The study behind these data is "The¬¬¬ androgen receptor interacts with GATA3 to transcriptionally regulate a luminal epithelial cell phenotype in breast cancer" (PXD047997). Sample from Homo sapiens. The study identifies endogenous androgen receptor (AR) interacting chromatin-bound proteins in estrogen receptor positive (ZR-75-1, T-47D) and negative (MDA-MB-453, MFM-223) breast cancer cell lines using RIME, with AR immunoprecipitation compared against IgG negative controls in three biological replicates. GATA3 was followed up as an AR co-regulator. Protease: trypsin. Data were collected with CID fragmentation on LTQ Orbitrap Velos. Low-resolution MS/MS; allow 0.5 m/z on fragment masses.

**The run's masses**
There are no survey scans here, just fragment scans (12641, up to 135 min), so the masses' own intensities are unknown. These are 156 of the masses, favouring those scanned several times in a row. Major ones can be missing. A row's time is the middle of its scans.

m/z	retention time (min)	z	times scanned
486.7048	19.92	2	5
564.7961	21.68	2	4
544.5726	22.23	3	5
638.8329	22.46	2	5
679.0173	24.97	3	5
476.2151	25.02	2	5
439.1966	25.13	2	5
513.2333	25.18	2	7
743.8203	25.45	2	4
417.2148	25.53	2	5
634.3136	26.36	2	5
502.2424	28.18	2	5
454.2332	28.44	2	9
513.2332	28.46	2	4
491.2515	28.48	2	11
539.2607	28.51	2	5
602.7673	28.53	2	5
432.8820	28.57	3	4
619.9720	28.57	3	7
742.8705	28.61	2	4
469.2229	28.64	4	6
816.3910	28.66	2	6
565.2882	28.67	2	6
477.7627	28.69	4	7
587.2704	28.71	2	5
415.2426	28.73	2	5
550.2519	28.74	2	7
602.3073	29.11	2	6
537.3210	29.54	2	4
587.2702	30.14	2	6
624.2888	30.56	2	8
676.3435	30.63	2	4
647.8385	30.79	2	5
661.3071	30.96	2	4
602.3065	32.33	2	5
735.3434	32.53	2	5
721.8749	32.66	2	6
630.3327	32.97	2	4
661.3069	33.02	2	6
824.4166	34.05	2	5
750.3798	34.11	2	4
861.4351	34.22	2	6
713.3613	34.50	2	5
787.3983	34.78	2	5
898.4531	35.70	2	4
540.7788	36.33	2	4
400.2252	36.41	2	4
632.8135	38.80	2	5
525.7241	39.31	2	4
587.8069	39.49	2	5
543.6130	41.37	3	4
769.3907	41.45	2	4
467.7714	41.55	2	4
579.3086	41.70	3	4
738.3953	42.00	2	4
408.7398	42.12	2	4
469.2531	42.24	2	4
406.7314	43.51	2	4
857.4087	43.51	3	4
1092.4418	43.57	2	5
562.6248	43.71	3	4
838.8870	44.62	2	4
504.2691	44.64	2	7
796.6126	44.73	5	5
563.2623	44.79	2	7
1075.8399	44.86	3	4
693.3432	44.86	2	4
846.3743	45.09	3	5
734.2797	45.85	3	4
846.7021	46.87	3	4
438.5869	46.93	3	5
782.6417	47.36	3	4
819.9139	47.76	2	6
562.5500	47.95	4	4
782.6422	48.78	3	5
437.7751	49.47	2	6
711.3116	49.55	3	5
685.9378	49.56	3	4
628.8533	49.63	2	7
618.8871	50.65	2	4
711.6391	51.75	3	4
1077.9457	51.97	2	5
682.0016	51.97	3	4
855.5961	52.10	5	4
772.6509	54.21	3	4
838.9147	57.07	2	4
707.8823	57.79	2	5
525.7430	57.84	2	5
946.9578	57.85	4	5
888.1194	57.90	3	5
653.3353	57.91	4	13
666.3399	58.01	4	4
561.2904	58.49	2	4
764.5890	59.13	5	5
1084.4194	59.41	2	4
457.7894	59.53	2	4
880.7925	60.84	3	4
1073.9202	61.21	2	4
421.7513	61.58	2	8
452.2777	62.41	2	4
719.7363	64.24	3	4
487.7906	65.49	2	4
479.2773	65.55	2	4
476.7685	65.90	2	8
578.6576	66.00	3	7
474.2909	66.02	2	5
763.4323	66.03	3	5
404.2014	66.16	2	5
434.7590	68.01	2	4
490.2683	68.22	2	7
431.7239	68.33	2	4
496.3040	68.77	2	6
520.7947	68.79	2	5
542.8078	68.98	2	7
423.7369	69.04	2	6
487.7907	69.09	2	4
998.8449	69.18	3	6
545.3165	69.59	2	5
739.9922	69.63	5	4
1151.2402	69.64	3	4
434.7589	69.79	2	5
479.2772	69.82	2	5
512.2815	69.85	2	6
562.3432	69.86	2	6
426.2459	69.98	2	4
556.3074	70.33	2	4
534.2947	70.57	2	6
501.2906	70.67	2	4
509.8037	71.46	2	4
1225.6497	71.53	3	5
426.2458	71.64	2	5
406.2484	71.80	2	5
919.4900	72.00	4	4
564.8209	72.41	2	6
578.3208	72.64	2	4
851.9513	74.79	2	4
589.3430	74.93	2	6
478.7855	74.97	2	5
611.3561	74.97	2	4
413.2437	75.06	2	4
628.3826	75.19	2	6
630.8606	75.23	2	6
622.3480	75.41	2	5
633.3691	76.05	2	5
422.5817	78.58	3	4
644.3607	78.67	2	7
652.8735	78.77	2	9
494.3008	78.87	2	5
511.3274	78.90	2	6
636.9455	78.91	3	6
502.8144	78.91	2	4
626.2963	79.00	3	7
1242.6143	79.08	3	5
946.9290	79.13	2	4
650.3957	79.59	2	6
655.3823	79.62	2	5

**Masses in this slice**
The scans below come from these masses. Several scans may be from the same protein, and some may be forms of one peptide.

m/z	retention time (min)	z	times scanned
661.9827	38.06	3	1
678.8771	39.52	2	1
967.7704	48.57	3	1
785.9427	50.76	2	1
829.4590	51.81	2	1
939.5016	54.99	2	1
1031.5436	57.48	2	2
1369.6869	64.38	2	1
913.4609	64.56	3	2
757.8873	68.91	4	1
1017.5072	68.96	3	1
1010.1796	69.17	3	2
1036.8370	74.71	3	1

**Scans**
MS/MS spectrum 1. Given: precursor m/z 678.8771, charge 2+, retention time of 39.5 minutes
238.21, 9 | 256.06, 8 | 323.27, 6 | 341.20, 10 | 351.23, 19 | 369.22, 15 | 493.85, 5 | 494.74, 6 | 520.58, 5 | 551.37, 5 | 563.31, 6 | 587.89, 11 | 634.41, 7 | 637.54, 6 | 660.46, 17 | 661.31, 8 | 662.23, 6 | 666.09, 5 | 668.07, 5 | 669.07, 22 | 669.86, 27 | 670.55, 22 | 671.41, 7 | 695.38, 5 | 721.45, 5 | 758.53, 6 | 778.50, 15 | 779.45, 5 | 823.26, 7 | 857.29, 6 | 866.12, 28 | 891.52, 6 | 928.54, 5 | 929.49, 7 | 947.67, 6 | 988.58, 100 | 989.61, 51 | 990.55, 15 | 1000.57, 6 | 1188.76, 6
Likeliest peptide: PASLPLGSASVTTR [99%]
Marked peaks: {"y5": 563.31, "y6": 634.41, "y7": 721.45, "y8": 778.50, "y9": 891.52, "y10": 988.58, "y10^2": 494.74, "y12": 1188.76, "b3": 256.06, "b4": 369.22, "b3-H2O": 238.21, "b4-H2O": 351.23, "a4": 341.20, "a8": 695.38, "precursor-H2O^2": 669.86, "y8 isotope": 779.45, "y10 isotope": 989.61}

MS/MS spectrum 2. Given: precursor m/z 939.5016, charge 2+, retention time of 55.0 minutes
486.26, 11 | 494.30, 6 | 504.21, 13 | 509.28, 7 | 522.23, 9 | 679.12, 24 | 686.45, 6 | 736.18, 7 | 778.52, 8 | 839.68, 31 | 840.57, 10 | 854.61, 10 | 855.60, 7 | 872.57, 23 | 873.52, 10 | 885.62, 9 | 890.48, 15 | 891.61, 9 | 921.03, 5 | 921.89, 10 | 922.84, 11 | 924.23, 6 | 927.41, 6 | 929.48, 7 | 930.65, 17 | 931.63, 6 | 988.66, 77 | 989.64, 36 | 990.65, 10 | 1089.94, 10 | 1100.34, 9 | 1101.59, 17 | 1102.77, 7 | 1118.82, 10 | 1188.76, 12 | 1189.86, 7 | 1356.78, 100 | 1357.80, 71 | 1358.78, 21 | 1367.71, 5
Against scan 1, this peptide measures about 521.25 Da heavier. Shared peaks include that scan's y8, y10 and y12. Moved by the same mass: scan 1's b4 to 890.48 (b9 here).
Likeliest peptide: YGSTLPASLPLGSASVTTR [90%]
Marked peaks: {"y8": 778.52, "y10": 988.66, "y11": 1101.59, "y12": 1188.76, "y14": 1356.78, "y14^2": 679.12, "b5": 522.23, "b9": 890.48, "b5-H2O": 504.21, "b9-H2O": 872.57, "a5": 494.30, "precursor-H2O^2": 930.65, "b9-H2O isotope": 873.52, "y10 isotope": 989.64, "y11 isotope": 1102.77, "y12 isotope": 1189.86, "y14 isotope": 1357.80}

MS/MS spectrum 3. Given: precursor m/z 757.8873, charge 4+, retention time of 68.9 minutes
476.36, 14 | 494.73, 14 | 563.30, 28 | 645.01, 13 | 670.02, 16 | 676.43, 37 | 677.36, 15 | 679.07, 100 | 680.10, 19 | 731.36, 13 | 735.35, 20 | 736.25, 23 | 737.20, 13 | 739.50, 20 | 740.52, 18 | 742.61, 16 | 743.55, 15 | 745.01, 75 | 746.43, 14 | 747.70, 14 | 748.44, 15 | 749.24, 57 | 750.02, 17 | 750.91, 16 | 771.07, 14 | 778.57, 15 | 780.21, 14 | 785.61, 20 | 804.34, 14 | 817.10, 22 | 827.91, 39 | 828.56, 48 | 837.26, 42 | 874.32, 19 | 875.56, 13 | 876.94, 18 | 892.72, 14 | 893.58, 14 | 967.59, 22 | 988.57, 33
Compared with scan 2, this peptide measures about 1150.53 Da heavier. Recurring here: scan 2's y8, y10 and y14^2.
Likeliest peptide: AYEQALQYSPYGSTLPASLPLGSASVTTR [90%]
Marked peaks: {"y4": 476.36, "y8": 778.57, "y10": 988.57, "y14^2": 679.07, "y15^2": 735.35, "b6": 676.43, "b7": 804.34, "b8": 967.59, "b15^2": 837.26, "b15-H2O^2": 827.91, "y5 or b5": 563.30, "b6 isotope": 677.36}

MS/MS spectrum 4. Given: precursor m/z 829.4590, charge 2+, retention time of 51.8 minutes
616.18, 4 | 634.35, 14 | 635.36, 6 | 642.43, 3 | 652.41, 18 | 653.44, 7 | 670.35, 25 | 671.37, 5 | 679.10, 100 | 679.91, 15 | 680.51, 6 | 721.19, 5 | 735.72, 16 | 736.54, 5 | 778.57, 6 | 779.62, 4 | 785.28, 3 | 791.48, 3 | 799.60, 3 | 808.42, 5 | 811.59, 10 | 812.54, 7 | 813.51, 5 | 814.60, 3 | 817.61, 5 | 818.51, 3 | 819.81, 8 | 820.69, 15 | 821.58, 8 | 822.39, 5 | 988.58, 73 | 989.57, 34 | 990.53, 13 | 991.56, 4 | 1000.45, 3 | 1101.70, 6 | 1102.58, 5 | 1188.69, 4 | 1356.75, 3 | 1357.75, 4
Compared with scan 2, this peptide measures about 220.09 Da lighter. Recurring here: scan 2's y8, y10, y11, y12, y14 and y14^2. Shifted by that mass: that scan's b9 to 670.35 (b7 here).
Likeliest peptide: STLPASLPLGSASVTTR [99%]
Marked peaks: {"y6": 634.35, "y8": 778.57, "y10": 988.58, "y11": 1101.70, "y12": 1188.69, "y14": 1356.75, "y14^2": 679.10, "y15^2": 735.72, "b7": 670.35, "b7-H2O": 652.41, "a7": 642.43, "precursor-H2O^2": 820.69, "y6 isotope": 635.36, "b7-H2O isotope": 653.44, "b7 isotope": 671.37, "y8 isotope": 779.62, "y10 isotope": 989.57, "y11 isotope": 1102.58}

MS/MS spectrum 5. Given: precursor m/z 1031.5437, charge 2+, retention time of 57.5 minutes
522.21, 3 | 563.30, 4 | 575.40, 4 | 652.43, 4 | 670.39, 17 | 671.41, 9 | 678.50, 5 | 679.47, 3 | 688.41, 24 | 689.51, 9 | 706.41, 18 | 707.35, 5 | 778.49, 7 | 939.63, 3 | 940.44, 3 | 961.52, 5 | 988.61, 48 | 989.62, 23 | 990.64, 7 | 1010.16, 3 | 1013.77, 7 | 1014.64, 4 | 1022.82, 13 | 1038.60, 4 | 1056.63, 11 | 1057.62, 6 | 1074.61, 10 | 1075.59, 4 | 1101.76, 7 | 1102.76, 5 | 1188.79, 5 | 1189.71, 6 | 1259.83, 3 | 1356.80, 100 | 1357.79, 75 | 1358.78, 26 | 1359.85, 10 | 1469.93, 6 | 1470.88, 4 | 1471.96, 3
Compared with scan 2, the neutral mass is about 184.08 Da heavier. Recurring here: scan 2's y8, y10, y11, y12 and y14. Shifted by that mass: scan 2's b5 to 706.41 (b7 here), b9 to 1074.61 (b11 here).
Likeliest peptide: SPYGSTLPASLPLGSASVTTR [90%]
Marked peaks: {"y5": 563.30, "y8": 778.49, "y10": 988.61, "y11": 1101.76, "y12": 1188.79, "y13": 1259.83, "y14": 1356.80, "y15": 1469.93, "y19^2": 939.63, "b7": 706.41, "b10": 961.52, "b11": 1074.61, "b6-H2O": 575.40, "b7-H2O": 688.41, "b11-H2O": 1056.63, "a7": 678.50, "precursor-H2O^2": 1022.82, "b7-H2O isotope": 689.51, "b7 isotope": 707.35, "y10 isotope": 989.62, "b11 isotope": 1075.59, "y11 isotope": 1102.76, "y14 isotope": 1357.79, "y15 isotope": 1470.88}

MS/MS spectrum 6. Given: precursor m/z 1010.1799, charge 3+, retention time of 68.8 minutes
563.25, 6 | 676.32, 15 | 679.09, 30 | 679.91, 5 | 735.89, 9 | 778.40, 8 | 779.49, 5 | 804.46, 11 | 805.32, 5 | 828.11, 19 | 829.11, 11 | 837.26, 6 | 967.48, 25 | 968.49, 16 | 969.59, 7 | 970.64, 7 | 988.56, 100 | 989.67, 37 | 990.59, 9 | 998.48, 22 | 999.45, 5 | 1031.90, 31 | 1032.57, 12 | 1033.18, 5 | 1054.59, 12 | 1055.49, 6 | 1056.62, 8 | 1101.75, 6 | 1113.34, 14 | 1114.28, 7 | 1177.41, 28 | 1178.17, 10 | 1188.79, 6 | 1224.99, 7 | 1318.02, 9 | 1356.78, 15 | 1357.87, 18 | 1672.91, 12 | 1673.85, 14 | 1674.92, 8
The same neutral mass as scan 3, at another charge and at about the same time. Recurring here: that scan's b6, b7, b8, b15^2, y8, y10 and y14^2.
Likeliest peptide: AYEQALQYSPYGSTLPASLPLGSASVTTR [90%]
Marked peaks: {"y8": 778.40, "y10": 988.56, "y11": 1101.75, "y12": 1188.79, "y14": 1356.78, "y14^2": 679.09, "y15^2": 735.89, "y21^2": 1031.90, "y22^2": 1113.34, "y23^2": 1177.41, "b6": 676.32, "b7": 804.46, "b8": 967.48, "b9": 1054.59, "b15": 1672.91, "b15^2": 837.26, "y10-H2O": 970.64, "b15-H2O^2": 828.11, "y8 isotope": 779.49, "b7 isotope": 805.32, "b8 isotope": 968.49, "y10 isotope": 989.67, "b9 isotope": 1055.49, "b15 isotope": 1673.85}

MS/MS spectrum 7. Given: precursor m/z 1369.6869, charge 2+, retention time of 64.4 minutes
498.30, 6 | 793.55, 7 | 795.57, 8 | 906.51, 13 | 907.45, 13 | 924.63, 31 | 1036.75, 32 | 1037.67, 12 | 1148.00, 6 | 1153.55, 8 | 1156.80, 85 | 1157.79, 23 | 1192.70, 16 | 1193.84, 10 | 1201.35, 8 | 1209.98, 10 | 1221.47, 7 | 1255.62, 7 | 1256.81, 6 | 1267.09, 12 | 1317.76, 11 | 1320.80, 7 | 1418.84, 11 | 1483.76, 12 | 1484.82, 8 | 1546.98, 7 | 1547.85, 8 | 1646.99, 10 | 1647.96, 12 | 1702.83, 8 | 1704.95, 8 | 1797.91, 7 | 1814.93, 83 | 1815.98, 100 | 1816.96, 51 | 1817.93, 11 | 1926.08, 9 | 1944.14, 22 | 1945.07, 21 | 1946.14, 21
Likeliest peptide: SPIEPSALEPAYYQGVYSRPVLNTS [99%]
Marked peaks: {"y9": 1036.75, "y11": 1192.70, "y12": 1320.80, "y13": 1483.76, "y14": 1646.99, "y16": 1814.93, "y17": 1944.14, "y21^2": 1156.80, "y22^2": 1221.47, "b8": 795.57, "b9": 924.63, "b12": 1255.62, "b13": 1418.84, "b14": 1546.98, "b16": 1702.83, "b21^2": 1153.55, "b22^2": 1209.98, "b23^2": 1267.09, "y16-NH3": 1797.91, "y17-H2O": 1926.08, "y21-H2O^2": 1148.00, "b9-H2O": 906.51, "y9 isotope": 1037.67, "y11 isotope": 1193.84, "b12 isotope": 1256.81, "y13 isotope": 1484.82, "b14 isotope": 1547.85, "y14 isotope": 1647.96, "y16 isotope": 1815.98, "y17 isotope": 1945.07}

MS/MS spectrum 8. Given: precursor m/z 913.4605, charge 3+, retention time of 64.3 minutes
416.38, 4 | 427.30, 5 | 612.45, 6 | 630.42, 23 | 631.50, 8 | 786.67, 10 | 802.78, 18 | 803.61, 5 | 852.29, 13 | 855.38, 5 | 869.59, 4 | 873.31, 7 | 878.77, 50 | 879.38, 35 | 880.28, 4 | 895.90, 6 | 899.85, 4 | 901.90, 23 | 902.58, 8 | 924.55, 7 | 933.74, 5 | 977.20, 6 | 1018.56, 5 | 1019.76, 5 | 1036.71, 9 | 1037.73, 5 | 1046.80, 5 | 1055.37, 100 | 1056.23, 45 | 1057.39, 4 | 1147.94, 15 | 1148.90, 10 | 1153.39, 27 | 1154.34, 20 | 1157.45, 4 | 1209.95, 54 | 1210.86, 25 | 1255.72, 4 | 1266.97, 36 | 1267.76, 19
Same neutral mass as scan 7, at another charge and at about the same time. The peaks in common include scan 7's b9, b12, b21^2, b22^2, b23^2 and y9.
Likeliest peptide: SPIEPSALEPAYYQGVYSRPVLNTS [90%]
Marked peaks: {"y6": 630.42, "y7": 786.67, "y9": 1036.71, "b4": 427.30, "b9": 924.55, "b12": 1255.72, "b15^2": 802.78, "b16^2": 852.29, "b17^2": 933.74, "b18^2": 977.20, "b19^2": 1055.37, "b21^2": 1153.39, "b22^2": 1209.95, "b23^2": 1266.97, "y4-H2O": 416.38, "y6-H2O": 612.45, "y9-H2O": 1018.56, "y21-H2O^2": 1147.94, "y6 isotope": 631.50, "y9 isotope": 1037.73}

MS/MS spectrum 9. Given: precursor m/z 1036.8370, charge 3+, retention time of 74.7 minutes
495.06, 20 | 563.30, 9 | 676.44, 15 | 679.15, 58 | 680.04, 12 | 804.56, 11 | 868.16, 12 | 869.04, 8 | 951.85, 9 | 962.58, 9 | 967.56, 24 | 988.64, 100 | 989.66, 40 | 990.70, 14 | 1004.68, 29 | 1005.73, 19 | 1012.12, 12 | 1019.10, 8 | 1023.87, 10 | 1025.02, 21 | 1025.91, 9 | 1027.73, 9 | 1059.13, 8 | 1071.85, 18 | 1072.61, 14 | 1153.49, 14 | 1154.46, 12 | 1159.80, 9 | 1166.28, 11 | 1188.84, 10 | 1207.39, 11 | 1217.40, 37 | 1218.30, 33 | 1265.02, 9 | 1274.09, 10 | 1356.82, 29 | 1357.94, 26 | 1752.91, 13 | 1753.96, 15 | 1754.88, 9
Compared with scan 3, the neutral mass is about 79.97 Da heavier. The peaks in common include scan 3's b6, b7, b8, y10 and y14^2.
Likeliest peptide: AYEQALQYS[Phospho]PYGSTLPASLPLGSASVTTR [60%]; or AYEQALQYSPYGS[Phospho]TLPASLPLGSASVTTR [25%]
Marked peaks for the leading candidate: {"y10": 988.64, "y10^2": 495.06, "y12": 1188.84, "y14": 1356.82, "y14^2": 679.15, "y21^2": 1071.85, "y22^2": 1153.49, "y23^2": 1217.40, "b5": 563.30, "b6": 676.44, "b7": 804.56, "b8": 967.56, "b15": 1752.91, "b21^2": 1166.28, "b15-H2O^2": 868.16, "b19-H3PO4^2": 1012.12, "y24^2 or b24^2": 1274.09, "y10 isotope": 989.66, "y14 isotope": 1357.94, "b15 isotope": 1753.96}

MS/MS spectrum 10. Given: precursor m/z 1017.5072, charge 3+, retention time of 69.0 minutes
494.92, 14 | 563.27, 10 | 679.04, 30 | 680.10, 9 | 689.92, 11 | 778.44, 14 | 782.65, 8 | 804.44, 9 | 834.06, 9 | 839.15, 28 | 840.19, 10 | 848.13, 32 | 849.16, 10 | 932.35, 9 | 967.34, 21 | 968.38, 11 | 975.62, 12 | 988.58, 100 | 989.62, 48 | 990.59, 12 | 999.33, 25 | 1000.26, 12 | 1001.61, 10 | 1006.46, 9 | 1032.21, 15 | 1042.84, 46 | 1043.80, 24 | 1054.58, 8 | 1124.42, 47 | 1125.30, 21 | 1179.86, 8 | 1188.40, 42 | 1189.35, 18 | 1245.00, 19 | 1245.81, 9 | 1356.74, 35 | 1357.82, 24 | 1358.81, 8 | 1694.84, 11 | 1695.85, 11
Likeliest peptide: no reliable match

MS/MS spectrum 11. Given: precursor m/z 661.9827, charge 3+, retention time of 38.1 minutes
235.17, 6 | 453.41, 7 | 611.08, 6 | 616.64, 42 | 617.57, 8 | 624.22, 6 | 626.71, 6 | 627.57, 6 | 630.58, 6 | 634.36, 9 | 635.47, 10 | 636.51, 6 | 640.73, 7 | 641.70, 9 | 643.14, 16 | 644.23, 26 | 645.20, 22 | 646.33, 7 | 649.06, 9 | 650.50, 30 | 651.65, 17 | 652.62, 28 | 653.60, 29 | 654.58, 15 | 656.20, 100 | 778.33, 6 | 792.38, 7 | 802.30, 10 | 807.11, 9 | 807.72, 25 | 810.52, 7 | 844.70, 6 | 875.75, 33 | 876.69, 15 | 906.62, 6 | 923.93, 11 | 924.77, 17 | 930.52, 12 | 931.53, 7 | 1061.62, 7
Likeliest peptide: HPFSINNLMSSSEQQHK [70%]
Marked peaks: {"y8": 930.52, "y9": 1061.62, "y14^2": 802.30, "y15^2": 875.75, "y16^2": 923.93, "y16^3": 616.64, "b2": 235.17, "b7": 810.52, "b7-H2O": 792.38, "b8-NH3": 906.62, "b8-H2O^2": 453.41, "precursor-H2O^3": 656.20, "y8 isotope": 931.53}

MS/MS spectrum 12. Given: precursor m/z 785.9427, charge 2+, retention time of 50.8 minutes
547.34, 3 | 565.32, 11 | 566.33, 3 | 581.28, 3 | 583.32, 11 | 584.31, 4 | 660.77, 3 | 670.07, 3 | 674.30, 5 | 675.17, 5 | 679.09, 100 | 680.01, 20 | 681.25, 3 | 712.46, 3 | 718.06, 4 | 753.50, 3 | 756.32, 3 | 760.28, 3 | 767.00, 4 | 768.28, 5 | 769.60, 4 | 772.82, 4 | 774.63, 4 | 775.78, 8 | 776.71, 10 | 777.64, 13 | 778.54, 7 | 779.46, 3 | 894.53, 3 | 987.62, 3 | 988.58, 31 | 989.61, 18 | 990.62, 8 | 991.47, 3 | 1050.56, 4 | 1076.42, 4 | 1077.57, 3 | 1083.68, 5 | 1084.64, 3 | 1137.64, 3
Against scan 4, this peptide measures about 87.03 Da lighter. The peaks in common include that scan's y10 and y14^2. Shifted by that mass: that scan's b7 to 583.32 (b6 here).
Likeliest peptide: TLPASLPLGSASVTTR [80%]
Marked peaks: {"y10": 988.58, "y14^2": 679.09, "b6": 583.32, "y11-H2O": 1083.68, "b6-H2O": 565.32, "precursor-H2O^2": 776.71, "b6-H2O isotope": 566.33, "b6 isotope": 584.31, "y10 isotope": 989.61}

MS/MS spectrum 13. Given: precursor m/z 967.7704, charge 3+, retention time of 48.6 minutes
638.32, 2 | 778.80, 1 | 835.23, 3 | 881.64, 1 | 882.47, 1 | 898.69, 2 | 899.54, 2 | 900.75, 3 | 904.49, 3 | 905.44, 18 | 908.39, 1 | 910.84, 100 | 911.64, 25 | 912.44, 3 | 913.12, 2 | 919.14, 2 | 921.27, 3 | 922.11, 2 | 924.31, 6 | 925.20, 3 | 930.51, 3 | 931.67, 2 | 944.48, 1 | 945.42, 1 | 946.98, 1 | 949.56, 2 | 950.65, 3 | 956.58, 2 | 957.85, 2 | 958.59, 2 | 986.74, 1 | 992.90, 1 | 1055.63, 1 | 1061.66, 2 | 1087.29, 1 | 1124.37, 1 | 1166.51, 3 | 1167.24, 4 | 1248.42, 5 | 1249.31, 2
Likeliest peptide: GDPHYSFNHPFSINNLMSSSEQQHK [90%]
Marked peaks: {"y8": 930.51, "y9": 1061.66, "y16^2": 924.31, "y20^2": 1166.51, "y21^2": 1248.42, "y23^3": 910.84, "b16^2": 921.27, "y8 isotope": 931.67}

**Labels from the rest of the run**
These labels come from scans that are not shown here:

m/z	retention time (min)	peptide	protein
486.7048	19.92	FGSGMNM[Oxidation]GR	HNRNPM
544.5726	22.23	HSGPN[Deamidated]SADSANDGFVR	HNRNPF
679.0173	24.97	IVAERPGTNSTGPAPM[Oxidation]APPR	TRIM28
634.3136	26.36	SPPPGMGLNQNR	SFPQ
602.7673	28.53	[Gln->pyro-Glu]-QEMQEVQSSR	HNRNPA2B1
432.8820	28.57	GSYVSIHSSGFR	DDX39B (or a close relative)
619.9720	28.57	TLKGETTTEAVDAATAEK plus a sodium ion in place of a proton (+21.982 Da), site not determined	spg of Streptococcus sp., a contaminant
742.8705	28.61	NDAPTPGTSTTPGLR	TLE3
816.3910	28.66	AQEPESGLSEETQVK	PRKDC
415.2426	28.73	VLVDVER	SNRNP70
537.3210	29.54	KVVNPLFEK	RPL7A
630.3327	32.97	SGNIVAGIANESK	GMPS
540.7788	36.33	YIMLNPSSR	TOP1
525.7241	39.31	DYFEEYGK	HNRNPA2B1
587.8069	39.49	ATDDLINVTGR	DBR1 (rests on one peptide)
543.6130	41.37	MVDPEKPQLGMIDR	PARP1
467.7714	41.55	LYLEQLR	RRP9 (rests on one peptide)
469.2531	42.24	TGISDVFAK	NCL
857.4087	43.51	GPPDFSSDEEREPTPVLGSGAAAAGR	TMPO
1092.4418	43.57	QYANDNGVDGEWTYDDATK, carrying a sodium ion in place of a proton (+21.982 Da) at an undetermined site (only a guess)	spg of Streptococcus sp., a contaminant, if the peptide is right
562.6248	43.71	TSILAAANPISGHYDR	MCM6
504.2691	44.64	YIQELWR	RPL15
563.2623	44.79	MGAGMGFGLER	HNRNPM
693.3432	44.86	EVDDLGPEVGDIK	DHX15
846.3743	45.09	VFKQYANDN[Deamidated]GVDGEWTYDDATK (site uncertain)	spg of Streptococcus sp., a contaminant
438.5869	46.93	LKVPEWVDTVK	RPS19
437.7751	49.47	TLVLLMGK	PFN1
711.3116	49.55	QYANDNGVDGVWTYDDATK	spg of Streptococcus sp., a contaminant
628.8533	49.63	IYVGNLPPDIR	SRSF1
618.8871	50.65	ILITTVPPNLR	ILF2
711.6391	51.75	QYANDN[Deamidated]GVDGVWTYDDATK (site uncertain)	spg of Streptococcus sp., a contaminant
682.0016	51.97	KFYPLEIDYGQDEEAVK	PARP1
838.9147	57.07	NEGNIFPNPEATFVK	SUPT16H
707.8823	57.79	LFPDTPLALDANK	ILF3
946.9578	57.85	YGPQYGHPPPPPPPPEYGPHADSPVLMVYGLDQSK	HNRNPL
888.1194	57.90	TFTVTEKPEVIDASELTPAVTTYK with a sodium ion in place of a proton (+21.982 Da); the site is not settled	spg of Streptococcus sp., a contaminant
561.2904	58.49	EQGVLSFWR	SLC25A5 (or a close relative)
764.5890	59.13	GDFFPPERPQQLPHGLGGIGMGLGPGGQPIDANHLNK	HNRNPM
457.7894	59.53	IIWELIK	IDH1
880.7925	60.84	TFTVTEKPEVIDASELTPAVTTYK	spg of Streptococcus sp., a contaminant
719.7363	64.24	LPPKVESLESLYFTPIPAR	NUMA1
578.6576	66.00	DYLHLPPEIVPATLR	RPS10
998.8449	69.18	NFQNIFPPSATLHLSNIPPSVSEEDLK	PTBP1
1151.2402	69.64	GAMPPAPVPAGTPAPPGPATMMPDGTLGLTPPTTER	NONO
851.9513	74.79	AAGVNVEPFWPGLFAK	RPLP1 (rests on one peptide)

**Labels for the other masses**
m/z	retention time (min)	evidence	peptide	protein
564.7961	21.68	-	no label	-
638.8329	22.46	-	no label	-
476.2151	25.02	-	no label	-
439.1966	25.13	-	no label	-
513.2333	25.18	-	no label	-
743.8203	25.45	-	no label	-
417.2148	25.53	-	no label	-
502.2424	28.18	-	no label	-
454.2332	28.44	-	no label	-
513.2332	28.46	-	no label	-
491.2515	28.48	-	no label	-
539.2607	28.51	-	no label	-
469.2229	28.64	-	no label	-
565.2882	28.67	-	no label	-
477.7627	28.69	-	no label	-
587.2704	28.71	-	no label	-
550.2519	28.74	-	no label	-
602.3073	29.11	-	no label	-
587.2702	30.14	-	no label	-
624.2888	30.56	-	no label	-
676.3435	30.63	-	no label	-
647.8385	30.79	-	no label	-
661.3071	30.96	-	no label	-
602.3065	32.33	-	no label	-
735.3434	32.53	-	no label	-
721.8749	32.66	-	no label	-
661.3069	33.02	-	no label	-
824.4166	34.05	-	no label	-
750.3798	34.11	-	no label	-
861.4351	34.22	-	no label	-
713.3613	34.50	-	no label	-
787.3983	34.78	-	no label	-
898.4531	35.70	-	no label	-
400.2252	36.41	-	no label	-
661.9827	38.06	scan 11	HPFSINNLMSSSEQQHK (uncertain)	FOXA1, if the peptide is right
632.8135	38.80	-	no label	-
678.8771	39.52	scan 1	PASLPLGSASVTTR	FOXA1
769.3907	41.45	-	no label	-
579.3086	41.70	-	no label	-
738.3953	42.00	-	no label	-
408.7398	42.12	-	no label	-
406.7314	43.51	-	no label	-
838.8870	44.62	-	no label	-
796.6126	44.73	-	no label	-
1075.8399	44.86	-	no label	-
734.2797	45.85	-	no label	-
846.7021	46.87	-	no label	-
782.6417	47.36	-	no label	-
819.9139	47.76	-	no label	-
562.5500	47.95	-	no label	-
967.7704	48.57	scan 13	GDPHYSFNHPFSINNLMSSSEQQHK	FOXA1
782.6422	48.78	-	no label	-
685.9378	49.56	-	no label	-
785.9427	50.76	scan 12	TLPASLPLGSASVTTR (uncertain)	FOXA1, if the peptide is right
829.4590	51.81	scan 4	STLPASLPLGSASVTTR	FOXA1
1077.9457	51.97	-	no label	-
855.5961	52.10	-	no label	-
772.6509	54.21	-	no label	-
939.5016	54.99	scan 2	YGSTLPASLPLGSASVTTR	FOXA1
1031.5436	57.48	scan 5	SPYGSTLPASLPLGSASVTTR	FOXA1
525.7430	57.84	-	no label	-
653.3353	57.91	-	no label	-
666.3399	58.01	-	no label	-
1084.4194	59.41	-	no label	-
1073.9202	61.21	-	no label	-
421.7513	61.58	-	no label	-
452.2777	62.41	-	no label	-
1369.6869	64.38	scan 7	SPIEPSALEPAYYQGVYSRPVLNTS	FOXA1
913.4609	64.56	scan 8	SPIEPSALEPAYYQGVYSRPVLNTS	FOXA1
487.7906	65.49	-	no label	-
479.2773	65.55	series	likely a PEG-type polymer or detergent, one of a series 44.026 Da apart in neutral mass	-
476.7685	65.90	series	likely a PEG-type polymer or detergent, one of a series 44.026 Da apart in neutral mass	-
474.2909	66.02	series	likely a PEG-type polymer or detergent, one of a series 44.026 Da apart in neutral mass	-
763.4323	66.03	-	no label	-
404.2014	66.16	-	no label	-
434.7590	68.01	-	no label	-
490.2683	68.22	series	likely a PEG-type polymer or detergent, one of a series 44.026 Da apart in neutral mass	-
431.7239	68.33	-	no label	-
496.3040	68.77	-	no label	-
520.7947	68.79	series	likely a PEG-type polymer or detergent, one of a series 44.026 Da apart in neutral mass	-
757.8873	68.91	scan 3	AYEQALQYSPYGSTLPASLPLGSASVTTR	FOXA1
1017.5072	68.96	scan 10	no label	-
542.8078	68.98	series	likely a PEG-type polymer or detergent, one of a series 44.026 Da apart in neutral mass	-
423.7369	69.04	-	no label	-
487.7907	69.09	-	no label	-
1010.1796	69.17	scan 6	AYEQALQYSPYGSTLPASLPLGSASVTTR	FOXA1
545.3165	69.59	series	likely a PEG-type polymer or detergent, one of a series 44.026 Da apart in neutral mass	-
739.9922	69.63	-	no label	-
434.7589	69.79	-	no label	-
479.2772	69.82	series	likely a PEG-type polymer or detergent, one of a series 44.026 Da apart in neutral mass	-
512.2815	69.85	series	likely a PEG-type polymer or detergent, one of a series 44.026 Da apart in neutral mass	-
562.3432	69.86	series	likely a PEG-type polymer or detergent, one of a series 44.026 Da apart in neutral mass	-
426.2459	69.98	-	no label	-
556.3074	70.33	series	likely a PEG-type polymer or detergent, one of a series 44.026 Da apart in neutral mass	-
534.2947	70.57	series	likely a PEG-type polymer or detergent, one of a series 44.026 Da apart in neutral mass	-
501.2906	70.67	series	likely a PEG-type polymer or detergent, one of a series 44.026 Da apart in neutral mass	-
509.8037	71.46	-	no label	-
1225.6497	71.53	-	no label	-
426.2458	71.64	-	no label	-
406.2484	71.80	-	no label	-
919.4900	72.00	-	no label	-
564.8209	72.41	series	likely a PEG-type polymer or detergent, one of a series 44.026 Da apart in neutral mass	-
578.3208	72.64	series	likely a PEG-type polymer or detergent, one of a series 44.026 Da apart in neutral mass	-
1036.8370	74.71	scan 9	AYEQALQYS[Phospho]PYGSTLPASLPLGSASVTTR (uncertain)	FOXA1, if the peptide is right
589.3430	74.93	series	likely a PEG-type polymer or detergent, one of a series 44.026 Da apart in neutral mass	-
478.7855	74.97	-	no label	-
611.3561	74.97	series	likely a PEG-type polymer or detergent, one of a series 44.026 Da apart in neutral mass	-
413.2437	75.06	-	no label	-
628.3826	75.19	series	likely a PEG-type polymer or detergent, one of a series 44.026 Da apart in neutral mass	-
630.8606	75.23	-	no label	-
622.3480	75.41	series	likely a PEG-type polymer or detergent, one of a series 44.026 Da apart in neutral mass	-
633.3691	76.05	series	likely a PEG-type polymer or detergent, one of a series 44.026 Da apart in neutral mass	-
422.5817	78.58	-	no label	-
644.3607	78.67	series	likely a PEG-type polymer or detergent, one of a series 44.026 Da apart in neutral mass	-
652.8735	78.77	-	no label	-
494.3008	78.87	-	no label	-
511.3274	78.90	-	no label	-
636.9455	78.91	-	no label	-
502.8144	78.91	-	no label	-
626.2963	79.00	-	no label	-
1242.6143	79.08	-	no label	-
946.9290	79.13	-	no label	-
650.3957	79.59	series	likely a PEG-type polymer or detergent, one of a series 44.026 Da apart in neutral mass	-
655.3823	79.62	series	likely a PEG-type polymer or detergent, one of a series 44.026 Da apart in neutral mass	-

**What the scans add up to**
- Scans 1, 2, 3, 4, 5, 6, 7, 8 and 13: 7 peptides of Hepatocyte nuclear factor 3-alpha (FOXA1, P55317). These scans cover residues 390-414 and 419-472 of its 472 residues. Scans 9, 11 and 12 may belong here too.